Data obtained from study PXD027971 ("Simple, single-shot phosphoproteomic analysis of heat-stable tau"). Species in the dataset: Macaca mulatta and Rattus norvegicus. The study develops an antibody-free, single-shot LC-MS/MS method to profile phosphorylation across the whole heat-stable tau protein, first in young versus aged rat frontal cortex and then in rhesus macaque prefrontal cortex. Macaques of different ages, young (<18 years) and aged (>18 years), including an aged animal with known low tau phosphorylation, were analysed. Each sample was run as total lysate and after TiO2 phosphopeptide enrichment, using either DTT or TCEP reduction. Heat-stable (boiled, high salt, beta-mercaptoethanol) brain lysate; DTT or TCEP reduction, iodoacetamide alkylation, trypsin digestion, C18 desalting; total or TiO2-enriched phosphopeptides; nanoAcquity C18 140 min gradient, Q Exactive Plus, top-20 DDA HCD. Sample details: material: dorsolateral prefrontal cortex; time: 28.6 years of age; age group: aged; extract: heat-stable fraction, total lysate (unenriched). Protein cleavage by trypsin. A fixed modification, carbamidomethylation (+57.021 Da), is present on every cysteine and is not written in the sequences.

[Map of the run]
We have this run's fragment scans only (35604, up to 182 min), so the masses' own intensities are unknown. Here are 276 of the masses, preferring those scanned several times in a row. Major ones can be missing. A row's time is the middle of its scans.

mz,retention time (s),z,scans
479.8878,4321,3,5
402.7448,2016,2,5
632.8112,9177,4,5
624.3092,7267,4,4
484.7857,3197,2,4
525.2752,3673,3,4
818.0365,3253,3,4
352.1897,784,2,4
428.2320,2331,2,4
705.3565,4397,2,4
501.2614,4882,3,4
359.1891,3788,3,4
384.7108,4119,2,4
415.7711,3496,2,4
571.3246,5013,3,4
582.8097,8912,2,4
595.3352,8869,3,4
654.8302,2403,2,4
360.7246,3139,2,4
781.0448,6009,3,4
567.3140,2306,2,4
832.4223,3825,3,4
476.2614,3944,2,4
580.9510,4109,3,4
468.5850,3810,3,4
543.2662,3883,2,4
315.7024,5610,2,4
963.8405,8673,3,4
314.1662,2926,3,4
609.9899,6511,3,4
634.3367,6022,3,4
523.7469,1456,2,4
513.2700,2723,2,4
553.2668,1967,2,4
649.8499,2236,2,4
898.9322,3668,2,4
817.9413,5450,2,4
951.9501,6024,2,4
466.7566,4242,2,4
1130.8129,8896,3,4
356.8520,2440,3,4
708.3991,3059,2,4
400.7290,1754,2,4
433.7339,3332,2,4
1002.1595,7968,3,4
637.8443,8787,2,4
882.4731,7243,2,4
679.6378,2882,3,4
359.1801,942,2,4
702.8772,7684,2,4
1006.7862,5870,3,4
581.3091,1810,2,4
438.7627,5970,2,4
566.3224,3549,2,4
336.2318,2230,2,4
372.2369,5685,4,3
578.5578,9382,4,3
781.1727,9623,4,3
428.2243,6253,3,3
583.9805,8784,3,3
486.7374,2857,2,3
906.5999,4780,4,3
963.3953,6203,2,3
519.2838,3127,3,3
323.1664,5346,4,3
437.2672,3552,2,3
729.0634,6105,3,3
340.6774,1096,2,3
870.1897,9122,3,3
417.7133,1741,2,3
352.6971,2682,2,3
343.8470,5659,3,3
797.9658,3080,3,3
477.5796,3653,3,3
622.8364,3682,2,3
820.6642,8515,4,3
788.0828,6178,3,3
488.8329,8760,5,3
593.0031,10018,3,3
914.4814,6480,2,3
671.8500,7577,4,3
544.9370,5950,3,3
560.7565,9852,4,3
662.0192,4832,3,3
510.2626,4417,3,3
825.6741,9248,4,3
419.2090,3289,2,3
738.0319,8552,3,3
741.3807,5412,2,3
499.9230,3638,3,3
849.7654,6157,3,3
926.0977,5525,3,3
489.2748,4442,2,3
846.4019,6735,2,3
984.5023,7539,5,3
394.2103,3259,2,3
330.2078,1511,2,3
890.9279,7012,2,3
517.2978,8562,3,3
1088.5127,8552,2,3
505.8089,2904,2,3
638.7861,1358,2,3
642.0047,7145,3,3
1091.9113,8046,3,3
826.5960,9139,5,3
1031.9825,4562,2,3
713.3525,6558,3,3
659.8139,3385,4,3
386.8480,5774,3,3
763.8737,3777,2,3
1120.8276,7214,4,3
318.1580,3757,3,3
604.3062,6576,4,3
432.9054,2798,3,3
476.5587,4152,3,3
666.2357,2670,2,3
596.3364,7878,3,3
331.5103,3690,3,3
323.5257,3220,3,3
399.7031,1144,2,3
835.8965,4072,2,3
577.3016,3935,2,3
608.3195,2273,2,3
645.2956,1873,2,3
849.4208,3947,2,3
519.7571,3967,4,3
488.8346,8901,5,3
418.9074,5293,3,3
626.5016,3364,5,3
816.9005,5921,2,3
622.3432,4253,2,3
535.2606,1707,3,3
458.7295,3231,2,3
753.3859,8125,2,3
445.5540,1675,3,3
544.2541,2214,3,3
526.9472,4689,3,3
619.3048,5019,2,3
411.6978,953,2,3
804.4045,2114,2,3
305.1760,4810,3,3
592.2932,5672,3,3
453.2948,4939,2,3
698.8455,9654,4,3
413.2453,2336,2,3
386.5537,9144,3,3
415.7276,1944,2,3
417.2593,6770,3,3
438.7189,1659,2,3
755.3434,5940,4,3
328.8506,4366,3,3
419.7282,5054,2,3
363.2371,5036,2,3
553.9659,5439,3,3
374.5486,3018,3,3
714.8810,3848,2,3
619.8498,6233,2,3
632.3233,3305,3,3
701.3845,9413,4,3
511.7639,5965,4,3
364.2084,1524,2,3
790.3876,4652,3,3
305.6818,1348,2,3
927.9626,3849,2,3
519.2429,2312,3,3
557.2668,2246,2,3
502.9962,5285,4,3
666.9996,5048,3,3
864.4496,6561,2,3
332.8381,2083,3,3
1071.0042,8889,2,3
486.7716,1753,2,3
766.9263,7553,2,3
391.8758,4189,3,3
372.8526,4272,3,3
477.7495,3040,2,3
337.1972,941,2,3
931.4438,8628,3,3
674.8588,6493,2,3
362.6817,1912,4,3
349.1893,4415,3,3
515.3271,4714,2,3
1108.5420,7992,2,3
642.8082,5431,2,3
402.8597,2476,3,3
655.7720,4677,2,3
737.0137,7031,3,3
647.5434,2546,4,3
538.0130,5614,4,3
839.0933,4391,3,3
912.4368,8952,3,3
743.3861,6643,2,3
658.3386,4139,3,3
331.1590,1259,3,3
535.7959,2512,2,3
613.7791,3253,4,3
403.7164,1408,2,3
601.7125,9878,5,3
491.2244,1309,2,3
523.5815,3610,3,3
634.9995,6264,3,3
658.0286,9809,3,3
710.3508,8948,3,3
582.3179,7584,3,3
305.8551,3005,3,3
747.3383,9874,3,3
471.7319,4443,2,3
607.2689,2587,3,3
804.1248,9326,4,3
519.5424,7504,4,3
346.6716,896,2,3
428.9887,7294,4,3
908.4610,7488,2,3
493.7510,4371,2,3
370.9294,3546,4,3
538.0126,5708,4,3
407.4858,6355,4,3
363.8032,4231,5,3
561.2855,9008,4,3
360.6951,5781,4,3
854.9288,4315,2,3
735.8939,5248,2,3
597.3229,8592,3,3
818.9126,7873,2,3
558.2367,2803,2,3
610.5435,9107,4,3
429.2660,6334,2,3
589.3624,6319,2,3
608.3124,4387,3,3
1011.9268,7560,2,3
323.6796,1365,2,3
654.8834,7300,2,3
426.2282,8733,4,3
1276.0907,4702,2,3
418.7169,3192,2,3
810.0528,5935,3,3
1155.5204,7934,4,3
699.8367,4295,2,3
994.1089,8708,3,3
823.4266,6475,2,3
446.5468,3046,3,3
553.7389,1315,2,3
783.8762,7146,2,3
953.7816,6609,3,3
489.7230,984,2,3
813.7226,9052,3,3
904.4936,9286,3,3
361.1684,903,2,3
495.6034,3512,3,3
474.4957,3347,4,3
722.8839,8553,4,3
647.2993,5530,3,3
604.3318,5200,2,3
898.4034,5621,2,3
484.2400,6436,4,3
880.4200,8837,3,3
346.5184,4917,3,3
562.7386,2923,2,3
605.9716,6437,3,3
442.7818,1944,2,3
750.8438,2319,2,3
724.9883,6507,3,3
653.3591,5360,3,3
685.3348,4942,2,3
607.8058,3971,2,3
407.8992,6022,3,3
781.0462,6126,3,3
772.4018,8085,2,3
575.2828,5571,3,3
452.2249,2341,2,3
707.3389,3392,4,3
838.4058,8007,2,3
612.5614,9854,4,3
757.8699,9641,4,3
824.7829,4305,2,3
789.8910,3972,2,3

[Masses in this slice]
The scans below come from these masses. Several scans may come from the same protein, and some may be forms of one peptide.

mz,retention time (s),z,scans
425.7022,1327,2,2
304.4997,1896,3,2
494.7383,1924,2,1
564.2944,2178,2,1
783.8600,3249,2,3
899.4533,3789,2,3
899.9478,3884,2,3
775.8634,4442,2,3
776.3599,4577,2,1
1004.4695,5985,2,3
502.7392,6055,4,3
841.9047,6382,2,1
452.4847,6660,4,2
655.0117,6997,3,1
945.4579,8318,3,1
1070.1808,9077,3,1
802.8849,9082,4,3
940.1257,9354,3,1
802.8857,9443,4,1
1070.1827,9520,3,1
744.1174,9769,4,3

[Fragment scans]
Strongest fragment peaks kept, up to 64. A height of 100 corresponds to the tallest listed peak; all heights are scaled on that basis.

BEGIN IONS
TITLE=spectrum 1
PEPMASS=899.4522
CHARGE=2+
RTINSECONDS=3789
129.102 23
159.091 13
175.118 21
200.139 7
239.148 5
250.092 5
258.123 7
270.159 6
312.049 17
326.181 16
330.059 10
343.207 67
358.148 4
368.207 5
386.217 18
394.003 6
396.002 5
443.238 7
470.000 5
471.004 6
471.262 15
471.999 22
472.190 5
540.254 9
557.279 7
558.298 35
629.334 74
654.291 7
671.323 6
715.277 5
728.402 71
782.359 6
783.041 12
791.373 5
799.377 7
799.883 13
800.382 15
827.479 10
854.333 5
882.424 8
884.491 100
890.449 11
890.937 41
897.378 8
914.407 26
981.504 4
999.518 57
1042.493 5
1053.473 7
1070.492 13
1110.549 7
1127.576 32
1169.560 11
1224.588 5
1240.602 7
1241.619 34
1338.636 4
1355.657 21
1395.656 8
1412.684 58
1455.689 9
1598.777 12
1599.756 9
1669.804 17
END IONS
Matches:
1. KAWGNNQDGVVASQPAR: 0.99
Protein: Synaptosomal-associated protein 25 (SNAP25, P60877)
Peaks accounted for: 175.118 y1 +R, 343.207 y3 +PA, 471.262 y4 +Q, 558.298 y5 +S, 629.334 y6 +A, 728.402 y7 +V, 884.491 y9 +GV, 999.518 y10 +D, 1127.576 y11 +Q, 1241.619 y12 +N, 1355.657 y13 +N, 1412.684 y14 +G, 799.883 y15 2+ +W, 1669.804 y16 +A, 200.139 b2 +KA, 386.217 b3 +W, 443.238 b4 +G, 557.279 b5 +N, 671.323 b6 +N, 799.377 b7 +Q, 914.407 b8 +D, 1070.492 b10 +GV, 1169.560 b11 +V, 1240.602 b12 +A, 1455.689 b14 +SQ, 326.181 y3-NH3, 981.504 y10-H2O, 1110.549 y11-NH3, 1224.588 y12-NH3, 1338.636 y13-NH3, 1395.656 y14-NH3, 791.373 y15-NH3 2+, 368.207 b3-H2O, 540.254 b5-NH3, 654.291 b6-NH3, 782.359 b7-NH3, 897.378 b8-NH3, 1053.473 b10-NH3, 890.449 prec-H2O 2+, 890.937 prec-NH3 2+, 258.123 int(AW), 358.148 int(WGN), 472.190 int(WGNN), 159.091 imm W, 800.382 y15 2+ isotope

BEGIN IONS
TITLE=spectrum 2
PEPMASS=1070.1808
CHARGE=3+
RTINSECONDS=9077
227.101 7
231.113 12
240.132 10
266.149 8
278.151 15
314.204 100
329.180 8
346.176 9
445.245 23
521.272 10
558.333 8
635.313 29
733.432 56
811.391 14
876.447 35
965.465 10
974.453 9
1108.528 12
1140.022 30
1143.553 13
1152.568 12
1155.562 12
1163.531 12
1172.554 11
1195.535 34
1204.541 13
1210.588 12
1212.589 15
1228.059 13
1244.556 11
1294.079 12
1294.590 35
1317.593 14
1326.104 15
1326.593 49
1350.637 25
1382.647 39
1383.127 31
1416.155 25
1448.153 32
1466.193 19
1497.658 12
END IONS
Matches:
1. TLVMLDEQGEQLERIEEGM[+15.9949]DQINKDMK: 0.90
Protein: Synaptosomal-associated protein 25 (SNAP25, P60877)
Peaks accounted for: 278.151 y2 +MK, 521.272 y4 +KD, 635.313 y5 +N, 876.447 y7 +QI, 1195.535 y10 +GM[+15.9949]D, 1140.022 y19 2+, 1326.104 y22 2+ +DEQ, 1382.647 y23 2+ +L, 1448.153 y24 2+ +M, 1497.658 y25 2+ +V, 314.204 b3 +TLV, 445.245 b4 +M, 558.333 b5 +L, 1244.556 b11, 1466.193 b25 2+, 974.453 y8-NH3, 1317.593 y22-NH3 2+, 1350.637 y23-CH4SO 2+, 1416.155 y24-CH4SO 2+, 231.113 int(VM)

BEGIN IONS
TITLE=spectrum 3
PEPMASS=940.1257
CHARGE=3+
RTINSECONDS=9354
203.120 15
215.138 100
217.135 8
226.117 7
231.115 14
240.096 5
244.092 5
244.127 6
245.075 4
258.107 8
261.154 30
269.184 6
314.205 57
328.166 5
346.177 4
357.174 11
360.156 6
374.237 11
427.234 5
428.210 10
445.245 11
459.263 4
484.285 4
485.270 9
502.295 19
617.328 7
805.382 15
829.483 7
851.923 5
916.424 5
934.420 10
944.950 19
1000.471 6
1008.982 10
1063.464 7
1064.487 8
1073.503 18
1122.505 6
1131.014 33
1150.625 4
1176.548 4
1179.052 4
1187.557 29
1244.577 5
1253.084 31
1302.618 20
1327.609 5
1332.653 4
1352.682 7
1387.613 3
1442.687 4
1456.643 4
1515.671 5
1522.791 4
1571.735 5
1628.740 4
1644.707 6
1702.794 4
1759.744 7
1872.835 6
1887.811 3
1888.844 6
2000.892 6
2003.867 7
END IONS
Against scan 2, the neutral mass is about 390.17 Da lighter. Recurring here: scan 2's b3, b4 and b11. Moved by the same mass, divided by the ion's charge: that scan's y10 to 805.382 (y7 here), y19 2+ to 944.950 (y16 2+ here), y22 2+ to 1131.014 (y19 2+ here), y23 2+ to 1187.557 (y20 2+ here), y24 2+ to 1253.084 (y21 2+ here).
Matches:
1. TLVMLDEQGEQLERIEEGMDQINK: 0.99
Protein: Synaptosomal-associated protein 25 (SNAP25, P60877)
Peaks accounted for: 261.154 y2 +NK, 374.237 y3 +I, 502.295 y4 +Q, 805.382 y7 +GMD, 934.420 y8 +E, 1063.464 y9 +E, 1176.548 y10 +I, 1332.653 y11 +R, 851.923 y14 2+ +QLE, 944.950 y16 2+ +GE, 1008.982 y17 2+ +Q, 1073.503 y18 2+ +E, 1131.014 y19 2+ +D, 1187.557 y20 2+ +L, 1253.084 y21 2+ +M, 1302.618 y22 2+ +V, 215.138 b2 +TL, 314.205 b3 +V, 445.245 b4 +M, 1244.577 b11, 244.127 y2-NH3, 484.285 y4-H2O, 485.270 y4-NH3, 1000.471 y17-NH3 2+, 1064.487 y18-H2O 2+, 1122.505 y19-NH3 2+, 1179.052 y20-NH3 2+, 427.234 b4-H2O, 1327.609 b23-H2O 2+, 203.120 int(VM-CO), 231.115 int(VM), 240.096 int(EQ-H2O), 244.092 int(DQ), 245.075 int(DE), 258.107 int(EQ), 357.174 int(DQI), 360.156 int(MLD), 428.210 int(GEQL)

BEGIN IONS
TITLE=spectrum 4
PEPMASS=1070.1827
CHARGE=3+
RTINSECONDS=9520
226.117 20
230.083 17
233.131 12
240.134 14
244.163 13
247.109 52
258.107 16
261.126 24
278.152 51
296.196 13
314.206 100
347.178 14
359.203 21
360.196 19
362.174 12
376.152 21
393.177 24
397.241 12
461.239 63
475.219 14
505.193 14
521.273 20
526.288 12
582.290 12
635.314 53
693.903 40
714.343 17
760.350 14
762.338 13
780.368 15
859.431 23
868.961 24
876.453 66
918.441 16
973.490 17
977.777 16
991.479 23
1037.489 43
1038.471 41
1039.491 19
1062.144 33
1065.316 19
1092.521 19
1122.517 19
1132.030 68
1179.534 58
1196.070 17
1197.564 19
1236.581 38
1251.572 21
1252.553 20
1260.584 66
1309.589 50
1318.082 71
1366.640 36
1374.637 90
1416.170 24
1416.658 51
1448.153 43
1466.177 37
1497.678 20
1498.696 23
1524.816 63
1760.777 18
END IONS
Same precursor as scan 2, but 7 min later. A modification may sit on another residue here, which would move the fragments between the two sites. Recurring here: that scan's b3, b25 2+, y2, y4, y5, y7, y24 2+ and y25 2+.
Matches:
1. TLVM[+15.9949]LDEQGEQLERIEEGMDQINKDMK: 0.90
Protein: Synaptosomal-associated protein 25 (SNAP25, P60877)
Peaks accounted for: 278.152 y2 +MK, 393.177 y3 +D, 521.273 y4 +K, 635.314 y5 +N, 876.453 y7 +QI, 991.479 y8 +D, 1122.517 y9 +M, 1179.534 y10 +G, 1132.030 y19 2+, 1196.070 y20 2+ +Q, 1318.082 y22 2+ +DE, 1374.637 y23 2+ +L, 1448.153 y24 2+ +M[+15.9949], 1497.678 y25 2+ +V, 314.206 b3 +TLV, 461.239 b4 +M[+15.9949], 1466.177 b25 2+, 261.126 y2-NH3, 376.152 y3-NH3, 859.431 y7-NH3, 1251.572 y21-H2O 2+, 1309.589 y22-NH3 2+, 296.196 b3-H2O, 397.241 b4-CH4SO, 247.109 int(VM[+15.9949]), 258.107 int(EQ), 360.196 int(LVM[+15.9949]), 475.219 int(VM[+15.9949]LD), 505.193 int(M[+15.9949]LDE)

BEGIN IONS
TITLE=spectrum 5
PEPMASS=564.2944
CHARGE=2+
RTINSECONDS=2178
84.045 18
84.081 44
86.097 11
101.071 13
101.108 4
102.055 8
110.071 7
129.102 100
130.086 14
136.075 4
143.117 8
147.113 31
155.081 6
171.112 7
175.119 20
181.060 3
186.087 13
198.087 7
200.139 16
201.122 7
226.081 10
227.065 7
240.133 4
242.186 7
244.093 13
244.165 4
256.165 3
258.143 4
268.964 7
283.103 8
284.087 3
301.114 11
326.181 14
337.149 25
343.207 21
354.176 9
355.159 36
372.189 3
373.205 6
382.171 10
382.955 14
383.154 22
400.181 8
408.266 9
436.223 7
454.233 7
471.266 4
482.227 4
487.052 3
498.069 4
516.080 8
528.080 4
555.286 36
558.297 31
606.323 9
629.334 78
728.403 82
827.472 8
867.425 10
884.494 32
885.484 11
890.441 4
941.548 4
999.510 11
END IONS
Compared with scan 1, the neutral mass is about 670.32 Da lighter. The peaks in common include that scan's y1, y3, y4, y5, y6, y7, y9 and y10. Shifted by that mass: scan 1's b8 to 244.093 (b2 here), b10 to 400.181 (b4 here).
Matches:
1. QDGVVASQPAR: 0.99
Protein: Synaptosomal-associated protein 25 (SNAP25, P60877)
Peaks accounted for: 175.119 y1 +R, 343.207 y3 +PA, 471.266 y4 +Q, 558.297 y5 +S, 629.334 y6 +A, 728.403 y7 +V, 827.472 y8 +V, 884.494 y9 +G, 999.510 y10 +D, 244.093 b2 +QD, 301.114 b3 +G, 400.181 b4 +V, 326.181 y3-NH3, 226.081 b2-H2O, 227.065 b2-NH3, 283.103 b3-H2O, 284.087 b3-NH3, 382.171 b4-H2O, 383.154 b4-NH3, 482.227 b5-NH3, 101.071 a1, 372.189 a4, 555.286 prec-H2O 2+, 143.117 int(VA-CO), 171.112 int(VA), 240.133 int(VAS-H2O), 256.165 int(GVV), 258.143 int(VAS), 84.045 imm Q-NH3

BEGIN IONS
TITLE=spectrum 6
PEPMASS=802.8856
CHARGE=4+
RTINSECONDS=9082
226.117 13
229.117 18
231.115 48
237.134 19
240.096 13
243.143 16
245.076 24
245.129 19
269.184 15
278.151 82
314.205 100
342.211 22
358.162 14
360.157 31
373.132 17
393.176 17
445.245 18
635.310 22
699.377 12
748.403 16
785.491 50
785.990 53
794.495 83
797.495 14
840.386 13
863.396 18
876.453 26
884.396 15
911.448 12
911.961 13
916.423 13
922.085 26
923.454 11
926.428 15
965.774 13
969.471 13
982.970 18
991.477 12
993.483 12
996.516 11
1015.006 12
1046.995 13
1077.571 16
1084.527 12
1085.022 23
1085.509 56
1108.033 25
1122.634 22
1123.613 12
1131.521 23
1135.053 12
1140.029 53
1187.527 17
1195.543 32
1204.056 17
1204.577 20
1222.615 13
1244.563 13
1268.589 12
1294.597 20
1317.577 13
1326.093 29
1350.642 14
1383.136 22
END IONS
Same neutral mass as scan 2, in a different charge state and at about the same time. Recurring here: that scan's b4, b11, y2, y5, y7, y10, y19 2+ and y22 2+.
Matches:
1. TLVMLDEQGEQLERIEEGM[+15.9949]DQINKDMK: 0.99
Protein: Synaptosomal-associated protein 25 (SNAP25, P60877)
Peaks accounted for: 278.151 y2 +MK, 393.176 y3 +D, 635.310 y5 +NK, 748.403 y6 +I, 876.453 y7 +Q, 991.477 y8 +D, 1195.543 y10 +GM[+15.9949], 926.428 y15 2+, 982.970 y16 2+ +L, 1046.995 y17 2+ +Q, 1140.029 y19 2+ +GE, 1204.056 y20 2+ +Q, 1268.589 y21 2+ +E, 1326.093 y22 2+ +D, 884.396 y22 3+, 922.085 y23 3+ +L, 965.774 y24 3+ +M, 314.205 b3 +TLV, 445.245 b4 +M, 1244.563 b11, 1108.033 y19-CH4SO 2+, 1131.521 y19-NH3 2+, 1317.577 y22-NH3 2+, 969.471 b9-H2O, 229.117 int(LD), 231.115 int(VM), 243.143 int(NK), 245.076 int(DE), 245.129 int(ML), 360.157 int(MLD), 373.132 int(DEQ)

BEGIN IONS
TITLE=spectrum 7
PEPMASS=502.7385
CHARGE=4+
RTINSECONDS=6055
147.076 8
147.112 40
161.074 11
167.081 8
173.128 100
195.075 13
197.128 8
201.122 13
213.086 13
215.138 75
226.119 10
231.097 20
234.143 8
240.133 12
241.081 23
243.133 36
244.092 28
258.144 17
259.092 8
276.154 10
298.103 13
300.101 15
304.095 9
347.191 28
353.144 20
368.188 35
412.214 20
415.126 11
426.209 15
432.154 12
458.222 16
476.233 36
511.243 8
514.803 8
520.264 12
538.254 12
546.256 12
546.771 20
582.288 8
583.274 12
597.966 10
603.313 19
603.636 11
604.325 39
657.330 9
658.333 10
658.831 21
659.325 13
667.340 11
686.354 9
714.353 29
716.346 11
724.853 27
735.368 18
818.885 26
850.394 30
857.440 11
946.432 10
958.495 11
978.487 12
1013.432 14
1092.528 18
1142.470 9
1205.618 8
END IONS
Matches:
1. IEEGMDQINKDMKEAEK: 0.99
Protein: Synaptosomal-associated protein 25 (SNAP25, P60877)
Peaks accounted for: 147.112 y1 +K, 276.154 y2 +E, 347.191 y3 +A, 476.233 y4 +E, 604.325 y5 +K, 735.368 y6 +M, 368.188 y6 2+, 850.394 y7 +D, 978.487 y8 +K, 1092.528 y9 +N, 546.771 y9 2+, 1205.618 y10 +I, 603.313 y10 2+, 667.340 y11 2+ +Q, 724.853 y12 2+ +D, 818.885 y14 2+ +GM, 546.256 y14 3+, 243.133 b2 +IE, 258.144 y2-H2O, 458.222 y4-H2O, 538.254 y9-NH3 2+, 658.333 y11-H2O 2+, 658.831 y11-NH3 2+, 716.346 y12-NH3 2+, 215.138 a2, 231.097 int(EE-CO), 241.081 int(EE-H2O), 244.092 int(DQ), 259.092 int(EE), 304.095 int(GMD), 432.154 int(GMDQ)

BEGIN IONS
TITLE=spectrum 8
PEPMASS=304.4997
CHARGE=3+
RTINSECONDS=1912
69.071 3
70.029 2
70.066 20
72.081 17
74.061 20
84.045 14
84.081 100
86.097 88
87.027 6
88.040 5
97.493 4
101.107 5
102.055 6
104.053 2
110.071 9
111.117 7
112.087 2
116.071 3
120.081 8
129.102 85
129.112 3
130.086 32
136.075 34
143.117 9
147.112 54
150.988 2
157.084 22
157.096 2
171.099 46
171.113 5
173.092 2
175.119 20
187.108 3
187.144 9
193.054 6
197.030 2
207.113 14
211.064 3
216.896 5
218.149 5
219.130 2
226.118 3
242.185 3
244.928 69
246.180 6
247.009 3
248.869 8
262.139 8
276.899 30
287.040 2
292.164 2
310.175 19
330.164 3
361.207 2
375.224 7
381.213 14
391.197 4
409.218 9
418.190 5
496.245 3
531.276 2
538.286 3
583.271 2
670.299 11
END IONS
Matches:
1. LKSSDAYK: 0.99
Protein: Synaptosomal-associated protein 25 (SNAP25, P60877)
Peaks accounted for: 147.112 y1 +K, 74.061 y1 2+, 310.175 y2 +Y, 381.213 y3 +A, 496.245 y4 +D, 583.271 y5 +S, 670.299 y6 +S, 242.185 b2 +LK, 531.276 b5 +SSD, 129.102 y1-H2O, 130.086 y1-NH3, 292.164 y2-H2O, 418.190 int(KSSD), 84.081 imm K-NH3, 86.097 imm L/I, 88.040 imm D, 101.107 imm K, 136.075 imm Y

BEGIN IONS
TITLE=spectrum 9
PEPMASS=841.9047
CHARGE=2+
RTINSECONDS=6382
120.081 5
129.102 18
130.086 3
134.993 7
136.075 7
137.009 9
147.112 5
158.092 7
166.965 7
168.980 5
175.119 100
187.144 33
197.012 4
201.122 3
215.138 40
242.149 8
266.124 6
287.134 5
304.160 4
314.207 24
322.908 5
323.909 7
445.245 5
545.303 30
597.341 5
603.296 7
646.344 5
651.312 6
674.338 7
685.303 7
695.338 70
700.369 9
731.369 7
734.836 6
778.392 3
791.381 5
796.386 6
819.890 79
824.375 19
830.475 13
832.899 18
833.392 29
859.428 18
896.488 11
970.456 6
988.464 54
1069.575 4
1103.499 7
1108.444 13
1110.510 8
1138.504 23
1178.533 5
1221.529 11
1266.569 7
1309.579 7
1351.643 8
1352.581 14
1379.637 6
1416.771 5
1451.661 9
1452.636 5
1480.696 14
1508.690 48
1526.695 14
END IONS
Compared with scan 3, this peptide measures about 1135.56 Da lighter. Shared peaks include scan 3's b2, b3 and b4. Moved by the same mass, divided by the ion's charge: scan 3's y21 2+ to 685.303 (y11 2+ here), y22 2+ to 734.836 (y12 2+ here).
Matches:
1. TLVMLDEQGEQLER with a sodium ion in place of a proton (+21.982 Da) (unlocalised): 0.90
Protein: Synaptosomal-associated protein 25 (SNAP25, P60877)
Peaks accounted for: 175.119 y1 +R, 304.160 y2 +E, 545.303 y4 +QL, 674.338 y5 +E, 731.369 y6 +G, 859.428 y7 +Q, 988.464 y8 +E, 685.303 y11 2+ +MLD[+21.9819], 734.836 y12 2+ +V, 791.381 y13 2+ +L, 215.138 b2 +TL, 314.207 b3 +V, 445.245 b4 +M, 695.338 b6 +LD[+21.9819], 824.375 b7 +E, 1138.504 b10 +QGE, 1266.569 b11 +Q, 1379.637 b12 +L, 1508.690 b13 +E, 158.092 y1-NH3, 287.134 y2-NH3, 970.456 y8-H2O, 1108.444 y9-NH3, 1221.529 y10-NH3, 1352.581 y11-NH3, 1451.661 y12-NH3, 187.144 a2, 796.386 a7, 1110.510 a10, 1351.643 a12, 1480.696 a13, 832.899 prec-H2O 2+, 833.392 prec-NH3 2+, 242.149 int(QL)

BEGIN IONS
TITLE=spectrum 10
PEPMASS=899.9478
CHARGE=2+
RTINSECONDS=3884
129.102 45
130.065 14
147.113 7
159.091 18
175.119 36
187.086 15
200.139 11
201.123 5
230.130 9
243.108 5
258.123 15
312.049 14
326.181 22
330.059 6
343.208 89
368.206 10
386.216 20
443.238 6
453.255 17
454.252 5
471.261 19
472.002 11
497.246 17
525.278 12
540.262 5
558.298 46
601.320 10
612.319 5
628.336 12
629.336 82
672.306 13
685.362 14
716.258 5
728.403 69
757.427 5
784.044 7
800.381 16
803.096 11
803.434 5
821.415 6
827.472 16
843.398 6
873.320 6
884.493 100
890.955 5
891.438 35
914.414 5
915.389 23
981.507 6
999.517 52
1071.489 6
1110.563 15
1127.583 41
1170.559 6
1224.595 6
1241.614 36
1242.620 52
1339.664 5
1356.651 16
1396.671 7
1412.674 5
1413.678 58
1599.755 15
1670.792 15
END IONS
Against scan 1, this peptide measures about 0.99 Da heavier. Recurring here: that scan's y3, y4, y5, y6, y7, y9, y10 and y11. Moved by the same mass: scan 1's b6 to 672.306, b7 to 800.381, b8 to 915.389, b10 to 1071.489, b11 to 1170.559.
Matches:
1. KAWGN[+0.9840]NQDGVVASQPAR: 0.65
2. KAWGNN[+0.9840]QDGVVASQPAR: 0.35
The doubt is over which residue is modified.
Protein: Synaptosomal-associated protein 25 (SNAP25, P60877)
Fragments explained for the leading candidate: 175.119 y1 +R, 343.208 y3 +PA, 471.261 y4 +Q, 558.298 y5 +S, 629.336 y6 +A, 728.403 y7 +V, 827.472 y8 +V, 884.493 y9 +G, 999.517 y10 +D, 1127.583 y11 +Q, 1356.651 y13 +N[+0.9840]N, 1413.678 y14 +G, 1599.755 y15 +W, 1670.792 y16 +A, 200.139 b2 +KA, 386.216 b3 +W, 443.238 b4 +G, 672.306 b6 +N[+0.9840]N, 800.381 b7 +Q, 915.389 b8 +D, 1071.489 b10 +GV, 1170.559 b11 +V, 1241.614 b12 +A, 326.181 y3-NH3, 453.255 y4-H2O, 612.319 y6-NH3, 981.507 y10-H2O, 1110.563 y11-NH3, 1224.595 y12-NH3, 1396.671 y14-NH3, 368.206 b3-H2O, 540.262 b5-H2O, 890.955 prec-H2O 2+, 891.438 prec-NH3 2+, 230.130 int(AW-CO), 243.108 int(NQ), 258.123 int(AW), 159.091 imm W, 1242.620 b12 isotope

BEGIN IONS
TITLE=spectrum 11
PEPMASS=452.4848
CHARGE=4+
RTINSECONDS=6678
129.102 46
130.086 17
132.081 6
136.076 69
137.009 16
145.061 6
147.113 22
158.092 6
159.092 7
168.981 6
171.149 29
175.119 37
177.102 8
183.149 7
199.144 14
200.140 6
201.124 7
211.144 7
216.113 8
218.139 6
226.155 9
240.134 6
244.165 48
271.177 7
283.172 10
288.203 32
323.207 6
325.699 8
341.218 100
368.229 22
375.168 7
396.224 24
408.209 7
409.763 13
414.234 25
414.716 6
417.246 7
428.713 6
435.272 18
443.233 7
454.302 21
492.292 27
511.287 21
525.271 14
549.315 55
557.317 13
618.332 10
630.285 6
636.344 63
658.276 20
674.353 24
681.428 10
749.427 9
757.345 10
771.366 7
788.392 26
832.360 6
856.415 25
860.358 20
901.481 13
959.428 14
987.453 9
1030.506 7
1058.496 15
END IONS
Matches:
1. VVDEREQMAISGGFIR: 0.99
Protein: Synaptosomal-associated protein 25 (SNAP25, P60877)
Peaks accounted for: 175.119 y1 +R, 288.203 y2 +I, 435.272 y3 +F, 218.139 y3 2+, 492.292 y4 +G, 549.315 y5 +G, 636.344 y6 +S, 749.427 y7 +I, 199.144 b2 +VV, 856.415 b7, 428.713 b7 2+, 987.453 b8 +M, 1058.496 b9 +A, 158.092 y1-NH3, 271.177 y2-NH3, 618.332 y6-H2O, 171.149 a2
Likely interfering peptide: KGLDPYNILPPK (3+), giving 147.113 y1, 244.165 y2, 341.218 y3, 414.234 b4, 454.302 y4, 511.287 b5, 674.353 b6, 681.428 y6, 788.392 b7, 901.481 b8

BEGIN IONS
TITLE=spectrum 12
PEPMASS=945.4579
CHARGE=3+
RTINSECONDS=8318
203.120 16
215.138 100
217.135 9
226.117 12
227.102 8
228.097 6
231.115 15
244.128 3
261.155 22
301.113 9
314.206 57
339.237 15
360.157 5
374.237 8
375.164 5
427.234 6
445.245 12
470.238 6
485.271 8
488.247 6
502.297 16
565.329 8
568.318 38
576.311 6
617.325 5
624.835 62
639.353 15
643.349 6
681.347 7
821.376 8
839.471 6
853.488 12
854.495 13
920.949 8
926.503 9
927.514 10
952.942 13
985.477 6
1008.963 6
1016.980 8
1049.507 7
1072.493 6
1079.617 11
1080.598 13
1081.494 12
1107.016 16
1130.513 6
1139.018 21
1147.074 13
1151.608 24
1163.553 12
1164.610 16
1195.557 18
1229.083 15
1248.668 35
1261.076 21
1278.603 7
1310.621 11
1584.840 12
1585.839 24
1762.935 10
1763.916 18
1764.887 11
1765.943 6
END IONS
Against scan 3, the neutral mass is about 16.00 Da heavier. Recurring here: scan 3's b2, b3, b4, y2, y3 and y4. Shifted by that mass, divided by the ion's charge: that scan's y7 to 821.376, y16 2+ to 952.942, y17 2+ to 1016.980, y18 2+ to 1081.494, y19 2+ to 1139.018.
Matches:
1. TLVMLDEQGEQLERIEEGM[+15.9949]DQINK: 0.99
Protein: Synaptosomal-associated protein 25 (SNAP25, P60877)
Peaks accounted for: 261.155 y2 +NK, 374.237 y3 +I, 502.297 y4 +Q, 617.325 y5 +D, 821.376 y7 +GM[+15.9949], 952.942 y16 2+, 1016.980 y17 2+ +Q, 1081.494 y18 2+ +E, 1139.018 y19 2+ +D, 1195.557 y20 2+ +L, 1261.076 y21 2+ +M, 1310.621 y22 2+ +V, 215.138 b2 +TL, 314.206 b3 +V, 445.245 b4 +M, 244.128 y2-NH3, 485.271 y4-NH3, 920.949 y16-CH4SO 2+, 1049.507 y18-CH4SO 2+, 1072.493 y18-H2O 2+, 1107.016 y19-CH4SO 2+, 1130.513 y19-NH3 2+, 1163.553 y20-CH4SO 2+, 1229.083 y21-CH4SO 2+, 427.234 b4-H2O, 1278.603 b22-H2O 2+, 360.157 int(MLD)
Likely interfering peptide: GSTFLPEPLKPQAAFPPQSSLAPPAQR (3+), giving 568.318 y5, 639.353 y6, 839.471 y8, 926.503 y9, 1151.608 y11, 1248.668 y12, 1584.840 b15

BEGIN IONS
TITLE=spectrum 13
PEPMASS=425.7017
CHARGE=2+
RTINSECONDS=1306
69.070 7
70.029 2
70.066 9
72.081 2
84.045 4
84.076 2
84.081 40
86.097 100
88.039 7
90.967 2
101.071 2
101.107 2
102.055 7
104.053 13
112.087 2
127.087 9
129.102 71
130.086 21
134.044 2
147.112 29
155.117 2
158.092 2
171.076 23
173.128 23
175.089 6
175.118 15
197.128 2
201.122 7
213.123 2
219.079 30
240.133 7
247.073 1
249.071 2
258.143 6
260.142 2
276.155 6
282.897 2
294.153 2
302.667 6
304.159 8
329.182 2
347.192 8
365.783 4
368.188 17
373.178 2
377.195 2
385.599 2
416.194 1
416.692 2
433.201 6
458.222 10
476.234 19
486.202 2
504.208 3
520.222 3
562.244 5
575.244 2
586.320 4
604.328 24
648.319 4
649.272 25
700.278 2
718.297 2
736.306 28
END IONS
Against scan 7, this peptide measures about 1157.54 Da lighter. Shared peaks include scan 7's y1, y2, y3, y4, y5 and y6 2+.
Matches:
1. DMKEAEK: 0.99
Protein: Synaptosomal-associated protein 25 (SNAP25, P60877)
Peaks accounted for: 147.112 y1 +K, 276.155 y2 +E, 347.192 y3 +A, 476.234 y4 +E, 604.328 y5 +K, 302.667 y5 2+, 368.188 y6 2+ +M, 247.073 b2 +DM, 504.208 b4 +KE, 575.244 b5 +A, 129.102 y1-H2O, 130.086 y1-NH3, 258.143 y2-H2O, 329.182 y3-H2O, 458.222 y4-H2O, 586.320 y5-H2O, 294.153 y5-NH3 2+, 486.202 b4-H2O, 88.039 a1, 219.079 a2, 416.692 prec-H2O 2+, 84.045 imm E-H2O, 84.081 imm K-NH3, 101.107 imm K, 102.055 imm E, 104.053 imm M

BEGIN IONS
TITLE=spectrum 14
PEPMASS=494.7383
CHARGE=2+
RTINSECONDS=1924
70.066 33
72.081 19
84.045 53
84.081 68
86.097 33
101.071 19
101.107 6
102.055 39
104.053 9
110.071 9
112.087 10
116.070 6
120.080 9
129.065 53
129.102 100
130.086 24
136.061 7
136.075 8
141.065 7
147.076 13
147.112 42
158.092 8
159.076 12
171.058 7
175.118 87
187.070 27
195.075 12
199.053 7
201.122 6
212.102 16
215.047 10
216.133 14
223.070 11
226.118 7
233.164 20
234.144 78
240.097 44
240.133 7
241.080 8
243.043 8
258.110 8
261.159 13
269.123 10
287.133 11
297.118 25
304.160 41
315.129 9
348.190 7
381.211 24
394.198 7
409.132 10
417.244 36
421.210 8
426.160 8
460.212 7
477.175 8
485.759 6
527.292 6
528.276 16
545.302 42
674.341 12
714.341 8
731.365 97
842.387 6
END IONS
Compared with scan 9, this peptide measures about 694.33 Da lighter. Shared peaks include scan 9's y1, y2, y4, y5 and y6.
Matches:
1. EQGEQLER: 0.99
Protein: Synaptosomal-associated protein 25 (SNAP25, P60877)
Peaks accounted for: 175.118 y1 +R, 304.160 y2 +E, 417.244 y3 +L, 545.302 y4 +Q, 674.341 y5 +E, 731.365 y6 +G, 258.110 b2 +EQ, 315.129 b3 +G, 158.092 y1-NH3, 527.292 y4-H2O, 528.276 y4-NH3, 714.341 y6-NH3, 421.210 y7-H2O 2+, 240.097 b2-H2O, 241.080 b2-NH3, 297.118 b3-H2O, 426.160 b4-H2O, 102.055 a1, 287.133 a3, 84.045 imm E-H2O, 86.097 imm L/I, 101.071 imm Q, 112.087 imm R-NH3

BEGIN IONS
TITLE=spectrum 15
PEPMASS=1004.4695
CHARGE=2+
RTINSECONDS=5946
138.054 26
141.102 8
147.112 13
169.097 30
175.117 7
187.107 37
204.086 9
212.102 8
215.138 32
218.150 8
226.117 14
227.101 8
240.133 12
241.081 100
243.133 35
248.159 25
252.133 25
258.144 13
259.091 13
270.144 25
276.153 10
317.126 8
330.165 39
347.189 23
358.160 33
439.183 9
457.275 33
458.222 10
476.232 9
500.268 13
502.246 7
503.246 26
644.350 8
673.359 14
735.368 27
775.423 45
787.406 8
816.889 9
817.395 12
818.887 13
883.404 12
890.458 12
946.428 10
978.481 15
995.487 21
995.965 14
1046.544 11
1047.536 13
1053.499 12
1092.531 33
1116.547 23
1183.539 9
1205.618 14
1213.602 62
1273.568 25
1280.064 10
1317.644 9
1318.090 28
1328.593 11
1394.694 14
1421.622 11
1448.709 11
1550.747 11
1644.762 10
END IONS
Same neutral mass as scan 7, in a different charge state, but 2 min earlier. The peaks in common include that scan's y2, y3, y4, y6, y8, y9, y10 and y14 2+.
Matches:
1. IEEGMDQINKDMKEAEK: 0.99
Protein: Synaptosomal-associated protein 25 (SNAP25, P60877)
Peaks accounted for: 147.112 y1 +K, 276.153 y2 +E, 347.189 y3 +A, 476.232 y4 +E, 735.368 y6 +MK, 978.481 y8 +KD, 1092.531 y9 +N, 1205.618 y10 +I, 1448.709 y12 +DQ, 818.887 y14 2+ +GM, 883.404 y15 2+ +E, 243.133 b2 +IE, 1273.568 b11, 258.144 y2-H2O, 330.165 y3-NH3, 458.222 y4-H2O, 215.138 a2

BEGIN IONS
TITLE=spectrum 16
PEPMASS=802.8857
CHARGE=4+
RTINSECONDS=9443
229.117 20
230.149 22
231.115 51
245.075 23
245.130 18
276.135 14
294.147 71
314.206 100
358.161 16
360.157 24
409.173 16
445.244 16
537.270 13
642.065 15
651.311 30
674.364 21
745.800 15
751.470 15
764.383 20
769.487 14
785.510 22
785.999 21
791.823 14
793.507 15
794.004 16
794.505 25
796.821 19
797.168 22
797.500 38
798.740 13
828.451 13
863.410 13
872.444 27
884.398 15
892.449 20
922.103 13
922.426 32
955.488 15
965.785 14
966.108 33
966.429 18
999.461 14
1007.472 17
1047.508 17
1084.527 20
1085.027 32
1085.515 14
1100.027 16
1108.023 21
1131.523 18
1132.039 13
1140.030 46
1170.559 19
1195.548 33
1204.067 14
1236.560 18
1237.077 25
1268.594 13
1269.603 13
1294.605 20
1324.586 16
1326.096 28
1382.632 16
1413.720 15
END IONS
Same precursor as scan 6, but 6 min later. A modification may sit on another residue here, which would move the fragments between the two sites. Shared peaks include scan 6's y10, y19 2+, y20 2+, y21 2+, y22 2+, y22 3+, y23 3+ and y24 3+.
Matches:
1. TLVMLDEQGEQLERIEEGMDQINKDM[+15.9949]K: 0.99
Protein: Synaptosomal-associated protein 25 (SNAP25, P60877)
Peaks accounted for: 294.147 y2 +M[+15.9949]K, 409.173 y3 +D, 537.270 y4 +K, 651.311 y5 +N, 764.383 y6 +I, 892.449 y7 +Q, 1007.472 y8 +D, 1195.548 y10 +GM, 1324.586 y11 +E, 1140.030 y19 2+, 1204.067 y20 2+ +Q, 1268.594 y21 2+ +E, 1326.096 y22 2+ +D, 884.398 y22 3+, 1382.632 y23 2+ +L, 922.103 y23 3+, 965.785 y24 3+ +M, 314.206 b3 +TLV, 445.244 b4 +M, 230.149 y2-CH4SO, 276.135 y2-H2O, 828.451 y7-CH4SO, 1131.523 y19-NH3 2+, 358.161 int(LDE), 360.157 int(MLD)

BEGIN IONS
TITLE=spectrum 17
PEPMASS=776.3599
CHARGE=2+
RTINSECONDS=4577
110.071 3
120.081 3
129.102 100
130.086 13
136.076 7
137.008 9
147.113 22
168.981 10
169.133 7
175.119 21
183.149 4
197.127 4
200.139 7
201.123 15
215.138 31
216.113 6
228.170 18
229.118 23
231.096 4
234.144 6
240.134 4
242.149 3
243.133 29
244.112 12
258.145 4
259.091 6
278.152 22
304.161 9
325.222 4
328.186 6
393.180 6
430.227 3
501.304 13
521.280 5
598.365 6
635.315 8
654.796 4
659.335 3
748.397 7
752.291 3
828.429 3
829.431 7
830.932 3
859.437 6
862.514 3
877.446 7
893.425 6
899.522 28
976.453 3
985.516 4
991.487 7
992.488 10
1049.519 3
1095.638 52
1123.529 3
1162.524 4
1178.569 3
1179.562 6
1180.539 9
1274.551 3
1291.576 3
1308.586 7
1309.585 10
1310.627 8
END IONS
Compared with scan 15, the neutral mass is about 456.22 Da lighter. The peaks in common include that scan's b2 and y1. Shifted by that mass: that scan's y12 to 992.488 (y8 here).
Matches:
1. IEEGMDQ[+0.9840]INKDMK: 0.90
2. IEEGMDQINKDMK as its M+1 isotope: 0.05
Deamidation and a 13C precursor both add about 1 Da.
Protein: Synaptosomal-associated protein 25 (SNAP25, P60877)
Fragments explained for the leading candidate: 147.113 y1 +K, 278.152 y2 +M, 393.180 y3 +D, 521.280 y4 +K, 635.315 y5 +N, 748.397 y6 +I, 877.446 y7 +Q[+0.9840], 992.488 y8 +D, 1123.529 y9 +M, 1180.539 y10 +G, 1309.585 y11 +E, 243.133 b2 +IE, 1274.551 b11, 129.102 y1-H2O, 130.086 y1-NH3, 859.437 y7-H2O, 430.227 y7-H2O 2+, 1162.524 y10-H2O, 1291.576 y11-H2O, 215.138 a2

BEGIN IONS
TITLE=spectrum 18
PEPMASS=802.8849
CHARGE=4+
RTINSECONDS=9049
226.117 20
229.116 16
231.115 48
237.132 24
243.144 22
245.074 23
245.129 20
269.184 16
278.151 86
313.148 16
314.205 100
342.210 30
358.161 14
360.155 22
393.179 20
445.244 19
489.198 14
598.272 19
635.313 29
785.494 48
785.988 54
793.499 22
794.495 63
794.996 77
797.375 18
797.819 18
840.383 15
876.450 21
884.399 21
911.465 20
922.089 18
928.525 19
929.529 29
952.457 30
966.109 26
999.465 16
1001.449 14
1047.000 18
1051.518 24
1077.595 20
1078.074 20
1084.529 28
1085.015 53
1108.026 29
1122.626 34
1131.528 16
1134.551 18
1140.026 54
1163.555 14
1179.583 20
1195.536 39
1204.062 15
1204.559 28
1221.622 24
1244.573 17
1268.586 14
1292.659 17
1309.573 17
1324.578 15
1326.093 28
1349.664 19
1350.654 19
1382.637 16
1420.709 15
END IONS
The same precursor as scan 6. The peaks in common include that scan's y10, y17 2+, y19 2+, y20 2+, y21 2+, y22 2+, y22 3+ and y23 3+.
Matches:
1. TLVMLDEQGEQLERIEEGM[+15.9949]DQINKDMK: 0.99
Protein: Synaptosomal-associated protein 25 (SNAP25, P60877)
Peaks accounted for: 278.151 y2 +MK, 393.179 y3 +D, 635.313 y5 +NK, 876.450 y7 +QI, 1195.536 y10 +GM[+15.9949]D, 598.272 y10 2+, 1324.578 y11 +E, 1047.000 y17 2+, 1140.026 y19 2+ +GE, 1204.062 y20 2+ +Q, 1268.586 y21 2+ +E, 1326.093 y22 2+ +D, 884.399 y22 3+, 1382.637 y23 2+ +L, 922.089 y23 3+, 314.205 b3 +TLV, 445.244 b4 +M, 1244.573 b11, 1108.026 y19-CH4SO 2+, 1131.528 y19-NH3 2+, 358.161 int(LDE), 360.155 int(MLD), 489.198 int(MLDE), 1204.559 y20 2+ isotope

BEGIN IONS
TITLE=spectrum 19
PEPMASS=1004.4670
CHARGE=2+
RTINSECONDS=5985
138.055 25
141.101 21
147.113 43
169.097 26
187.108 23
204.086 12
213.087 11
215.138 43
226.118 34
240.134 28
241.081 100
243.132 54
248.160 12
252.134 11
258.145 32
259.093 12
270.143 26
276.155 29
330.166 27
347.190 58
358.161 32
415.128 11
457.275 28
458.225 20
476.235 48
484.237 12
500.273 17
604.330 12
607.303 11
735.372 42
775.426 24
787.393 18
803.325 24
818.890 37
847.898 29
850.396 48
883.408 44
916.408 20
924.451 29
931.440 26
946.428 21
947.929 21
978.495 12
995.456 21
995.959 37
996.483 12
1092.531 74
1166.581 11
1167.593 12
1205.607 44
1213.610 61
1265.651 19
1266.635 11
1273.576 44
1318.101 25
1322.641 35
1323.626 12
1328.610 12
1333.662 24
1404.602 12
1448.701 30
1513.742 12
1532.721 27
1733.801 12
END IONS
Same precursor as scan 15. Recurring here: scan 15's y4, y6, y8, y9, y10, y12, y14 2+ and y15 2+.
Matches:
1. IEEGMDQINKDMKEAEK: 0.99
Protein: Synaptosomal-associated protein 25 (SNAP25, P60877)
Peaks accounted for: 147.113 y1 +K, 276.155 y2 +E, 347.190 y3 +A, 476.235 y4 +E, 604.330 y5 +K, 735.372 y6 +M, 850.396 y7 +D, 978.495 y8 +K, 1092.531 y9 +N, 1205.607 y10 +I, 1333.662 y11 +Q, 1448.701 y12 +D, 818.890 y14 2+ +GM, 883.408 y15 2+ +E, 947.929 y16 2+ +E, 243.132 b2 +IE, 803.325 b7, 916.408 b8 +I, 1273.576 b11 +NKD, 1404.602 b12 +M, 1532.721 b13 +K, 258.145 y2-H2O, 330.166 y3-NH3, 458.225 y4-H2O, 215.138 a2, 995.456 prec-H2O 2+, 995.959 prec-NH3 2+, 241.081 int(EE-H2O), 259.093 int(EE)

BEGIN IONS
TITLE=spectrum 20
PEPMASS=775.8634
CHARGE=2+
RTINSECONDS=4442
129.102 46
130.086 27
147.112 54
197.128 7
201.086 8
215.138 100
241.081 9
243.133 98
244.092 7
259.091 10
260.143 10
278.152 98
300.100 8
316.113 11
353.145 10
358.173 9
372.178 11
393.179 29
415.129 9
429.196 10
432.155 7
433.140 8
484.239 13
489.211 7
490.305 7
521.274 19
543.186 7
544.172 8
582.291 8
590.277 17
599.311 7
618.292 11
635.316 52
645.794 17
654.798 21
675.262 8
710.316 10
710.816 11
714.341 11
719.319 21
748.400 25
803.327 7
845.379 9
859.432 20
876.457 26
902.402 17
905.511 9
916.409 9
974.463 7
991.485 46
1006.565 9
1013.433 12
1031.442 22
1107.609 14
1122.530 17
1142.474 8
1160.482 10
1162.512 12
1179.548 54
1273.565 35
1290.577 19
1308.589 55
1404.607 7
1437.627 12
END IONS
Relative to scan 17, this peptide measures about 0.99 Da lighter. Recurring here: that scan's b2, y1, y2, y3, y4, y5 and y6. Moved by the same mass: scan 17's b11 to 1273.565, y7 to 876.457, y8 to 991.485, y9 to 1122.530, y10 to 1179.548.
Matches:
1. IEEGMDQINKDMK: 0.99
Protein: Synaptosomal-associated protein 25 (SNAP25, P60877)
Peaks accounted for: 147.112 y1 +K, 278.152 y2 +M, 393.179 y3 +D, 521.274 y4 +K, 635.316 y5 +N, 748.400 y6 +I, 876.457 y7 +Q, 991.485 y8 +D, 1122.530 y9 +M, 1179.548 y10 +G, 590.277 y10 2+, 1308.589 y11 +E, 654.798 y11 2+, 1437.627 y12 +E, 719.319 y12 2+, 243.133 b2 +IE, 372.178 b3 +E, 429.196 b4 +G, 675.262 b6 +MD, 803.327 b7 +Q, 916.409 b8 +I, 1273.565 b11 +NKD, 1404.607 b12 +M, 129.102 y1-H2O, 130.086 y1-NH3, 260.143 y2-H2O, 618.292 y5-NH3, 859.432 y7-NH3, 974.463 y8-NH3, 1162.512 y10-NH3, 1290.577 y11-H2O, 645.794 y11-H2O 2+, 710.316 y12-H2O 2+, 1013.433 b9-NH3, 215.138 a2, 241.081 int(EE-H2O), 244.092 int(DQ), 259.091 int(EE), 316.113 int(EEG), 358.173 int(NKD), 432.155 int(GMDQ), 433.140 int(EGMD), 489.211 int(NKDM), 710.816 y12-H2O 2+ isotope

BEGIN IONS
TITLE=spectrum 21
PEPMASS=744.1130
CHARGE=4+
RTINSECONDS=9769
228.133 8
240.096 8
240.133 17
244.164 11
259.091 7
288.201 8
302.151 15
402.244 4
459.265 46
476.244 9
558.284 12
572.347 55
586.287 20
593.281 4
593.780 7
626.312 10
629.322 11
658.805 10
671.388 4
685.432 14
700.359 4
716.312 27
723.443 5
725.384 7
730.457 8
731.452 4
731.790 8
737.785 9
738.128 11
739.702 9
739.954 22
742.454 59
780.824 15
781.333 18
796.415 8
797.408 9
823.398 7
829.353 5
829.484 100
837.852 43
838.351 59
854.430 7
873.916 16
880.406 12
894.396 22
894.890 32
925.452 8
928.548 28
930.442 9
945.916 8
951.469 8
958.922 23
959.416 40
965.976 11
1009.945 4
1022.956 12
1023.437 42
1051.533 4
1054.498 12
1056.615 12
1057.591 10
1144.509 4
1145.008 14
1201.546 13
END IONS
Matches:
1. RVTNDARENEMDEN[+0.9840]LEQVSGIIGNLR: 0.65
2. RVTNDARENEMDENLEQ[+0.9840]VSGIIGNLR: 0.30
The doubt is over which residue is modified.
Protein: Synaptosomal-associated protein 25 (SNAP25, P60877)
Fragments explained for the leading candidate: 288.201 y2 +LR, 402.244 y3 +N, 459.265 y4 +G, 572.347 y5 +I, 685.432 y6 +I, 742.454 y7 +G, 829.484 y8 +S, 928.548 y9 +V, 1056.615 y10 +Q, 586.287 b5, 593.281 b10 2+, 658.805 b11 2+ +M, 716.312 b12 2+ +D, 780.824 b13 2+ +E, 838.351 b14 2+ +N[+0.9840], 894.890 b15 2+ +L, 959.416 b16 2+ +E, 1023.437 b17 2+ +Q, 1145.008 b20 2+ +VSG, 1201.546 b21 2+ +I, 925.452 b8-NH3, 829.353 b14-H2O 2+, 228.133 int(QV), 781.333 b13 2+ isotope

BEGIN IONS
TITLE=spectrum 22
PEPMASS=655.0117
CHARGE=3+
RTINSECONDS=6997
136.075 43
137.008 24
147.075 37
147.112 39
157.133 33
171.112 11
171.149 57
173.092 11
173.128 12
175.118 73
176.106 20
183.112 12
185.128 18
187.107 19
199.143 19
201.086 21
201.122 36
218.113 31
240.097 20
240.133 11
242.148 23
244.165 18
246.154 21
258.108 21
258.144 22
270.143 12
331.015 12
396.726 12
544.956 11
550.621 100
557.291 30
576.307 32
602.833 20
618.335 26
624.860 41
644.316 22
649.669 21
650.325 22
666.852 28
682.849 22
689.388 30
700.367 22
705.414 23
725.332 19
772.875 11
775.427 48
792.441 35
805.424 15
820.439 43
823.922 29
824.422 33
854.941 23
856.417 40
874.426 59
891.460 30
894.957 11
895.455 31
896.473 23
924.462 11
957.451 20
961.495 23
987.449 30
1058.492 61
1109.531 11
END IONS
Compared with scan 11, the neutral mass is about 156.10 Da heavier. The peaks in common include scan 11's b2, b7, b8, b9 and y1. Shifted by that mass: that scan's y5 to 705.414 (y6 here), y6 to 792.441 (y7 here).
Matches:
1. VVDEREQMAISGGFIRR: 0.99
Protein: Synaptosomal-associated protein 25 (SNAP25, P60877)
Peaks accounted for: 175.118 y1 +R, 705.414 y6, 792.441 y7 +S, 396.726 y7 2+, 618.335 y11 2+, 682.849 y12 2+ +E, 550.621 y14 3+ +ER, 199.143 b2 +VV, 856.417 b7, 987.449 b8 +M, 1058.492 b9 +A, 894.957 b16 2+, 775.427 y7-NH3, 874.426 y15-NH3 2+, 171.149 a2, 240.133 int(ISG-H2O), 258.144 int(ISG)

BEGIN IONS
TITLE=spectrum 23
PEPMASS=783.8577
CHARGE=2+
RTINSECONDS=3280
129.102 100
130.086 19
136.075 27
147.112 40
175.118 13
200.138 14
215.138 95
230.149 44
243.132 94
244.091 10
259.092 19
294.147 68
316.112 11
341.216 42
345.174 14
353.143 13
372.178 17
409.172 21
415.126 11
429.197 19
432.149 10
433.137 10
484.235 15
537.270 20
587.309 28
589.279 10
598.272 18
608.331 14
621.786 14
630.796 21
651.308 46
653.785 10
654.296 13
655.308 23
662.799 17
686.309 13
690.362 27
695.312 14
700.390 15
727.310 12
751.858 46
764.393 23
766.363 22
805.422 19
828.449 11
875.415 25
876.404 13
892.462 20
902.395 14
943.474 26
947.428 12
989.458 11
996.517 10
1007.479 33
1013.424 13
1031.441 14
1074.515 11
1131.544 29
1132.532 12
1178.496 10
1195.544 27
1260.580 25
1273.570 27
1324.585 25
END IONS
Against scan 20, the neutral mass is about 15.99 Da heavier. Shared peaks include that scan's b2, b3, b4, b11 and y1. Shifted by that mass: scan 20's y2 to 294.147, y3 to 409.172, y4 to 537.270, y5 to 651.308, y6 to 764.393.
Matches:
1. IEEGMDQINKDM[+15.9949]K: 0.99
Protein: Synaptosomal-associated protein 25 (SNAP25, P60877)
Peaks accounted for: 147.112 y1 +K, 294.147 y2 +M[+15.9949], 409.172 y3 +D, 537.270 y4 +K, 651.308 y5 +N, 764.393 y6 +I, 892.462 y7 +Q, 1007.479 y8 +D, 1195.544 y10 +GM, 598.272 y10 2+, 1324.585 y11 +E, 662.799 y11 2+, 727.310 y12 2+ +E, 243.132 b2 +IE, 372.178 b3 +E, 429.197 b4 +G, 1273.570 b11, 129.102 y1-H2O, 130.086 y1-NH3, 230.149 y2-CH4SO, 345.174 y3-CH4SO, 587.309 y5-CH4SO, 828.449 y7-CH4SO, 875.415 y7-NH3, 989.458 y8-H2O, 1074.515 y9-CH4SO, 1131.544 y10-CH4SO, 1178.496 y10-NH3, 589.279 y10-H2O 2+, 1260.580 y11-CH4SO, 630.796 y11-CH4SO 2+, 653.785 y11-H2O 2+, 695.312 y12-CH4SO 2+, 1013.424 b9-NH3, 215.138 a2, 751.858 prec-CH4SO 2+, 244.091 int(DQ), 259.092 int(EE), 316.112 int(EEG), 433.137 int(EGMD)

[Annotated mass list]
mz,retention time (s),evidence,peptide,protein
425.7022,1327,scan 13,DMKEAEK,SNAP25
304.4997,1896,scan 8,LKSSDAYK,SNAP25
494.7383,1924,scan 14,EQGEQLER,SNAP25
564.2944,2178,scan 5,QDGVVASQPAR,SNAP25
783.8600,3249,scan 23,IEEGMDQINKDM[+15.9949]K,SNAP25
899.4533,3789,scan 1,KAWGNNQDGVVASQPAR,SNAP25
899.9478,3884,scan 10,KAWGN[+0.9840]NQDGVVASQPAR (site uncertain),SNAP25
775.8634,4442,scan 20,IEEGMDQINKDMK,SNAP25
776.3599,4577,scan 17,IEEGMDQ[+0.9840]INKDMK,SNAP25
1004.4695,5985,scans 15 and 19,IEEGMDQINKDMKEAEK,SNAP25
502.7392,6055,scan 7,IEEGMDQINKDMKEAEK,SNAP25
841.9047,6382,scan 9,TLVMLDEQGEQLER with a sodium ion in place of a proton (+21.982 Da) (unlocalised),SNAP25
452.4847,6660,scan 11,VVDEREQMAISGGFIR,SNAP25
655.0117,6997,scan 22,VVDEREQMAISGGFIRR,SNAP25
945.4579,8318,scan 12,TLVMLDEQGEQLERIEEGM[+15.9949]DQINK,SNAP25
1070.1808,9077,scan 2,TLVMLDEQGEQLERIEEGM[+15.9949]DQINKDMK,SNAP25
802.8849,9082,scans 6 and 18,TLVMLDEQGEQLERIEEGM[+15.9949]DQINKDMK,SNAP25
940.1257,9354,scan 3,TLVMLDEQGEQLERIEEGMDQINK,SNAP25
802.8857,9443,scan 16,TLVMLDEQGEQLERIEEGMDQINKDM[+15.9949]K,SNAP25
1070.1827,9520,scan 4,TLVM[+15.9949]LDEQGEQLERIEEGMDQINKDMK,SNAP25
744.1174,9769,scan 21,RVTNDARENEMDEN[+0.9840]LEQVSGIIGNLR (site uncertain),SNAP25

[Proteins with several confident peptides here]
- Scans 1, 2, 3, 4, 5, 6, 7, 8, 9, 10, 11, 12, 13, 14, 15, 16, 17, 18, 19, 20, 21, 22 and 23: 13 peptides of Synaptosomal-associated protein 25 (SNAP25, P60877). These scans cover residues 46-76 and 95-161 of its 206 residues.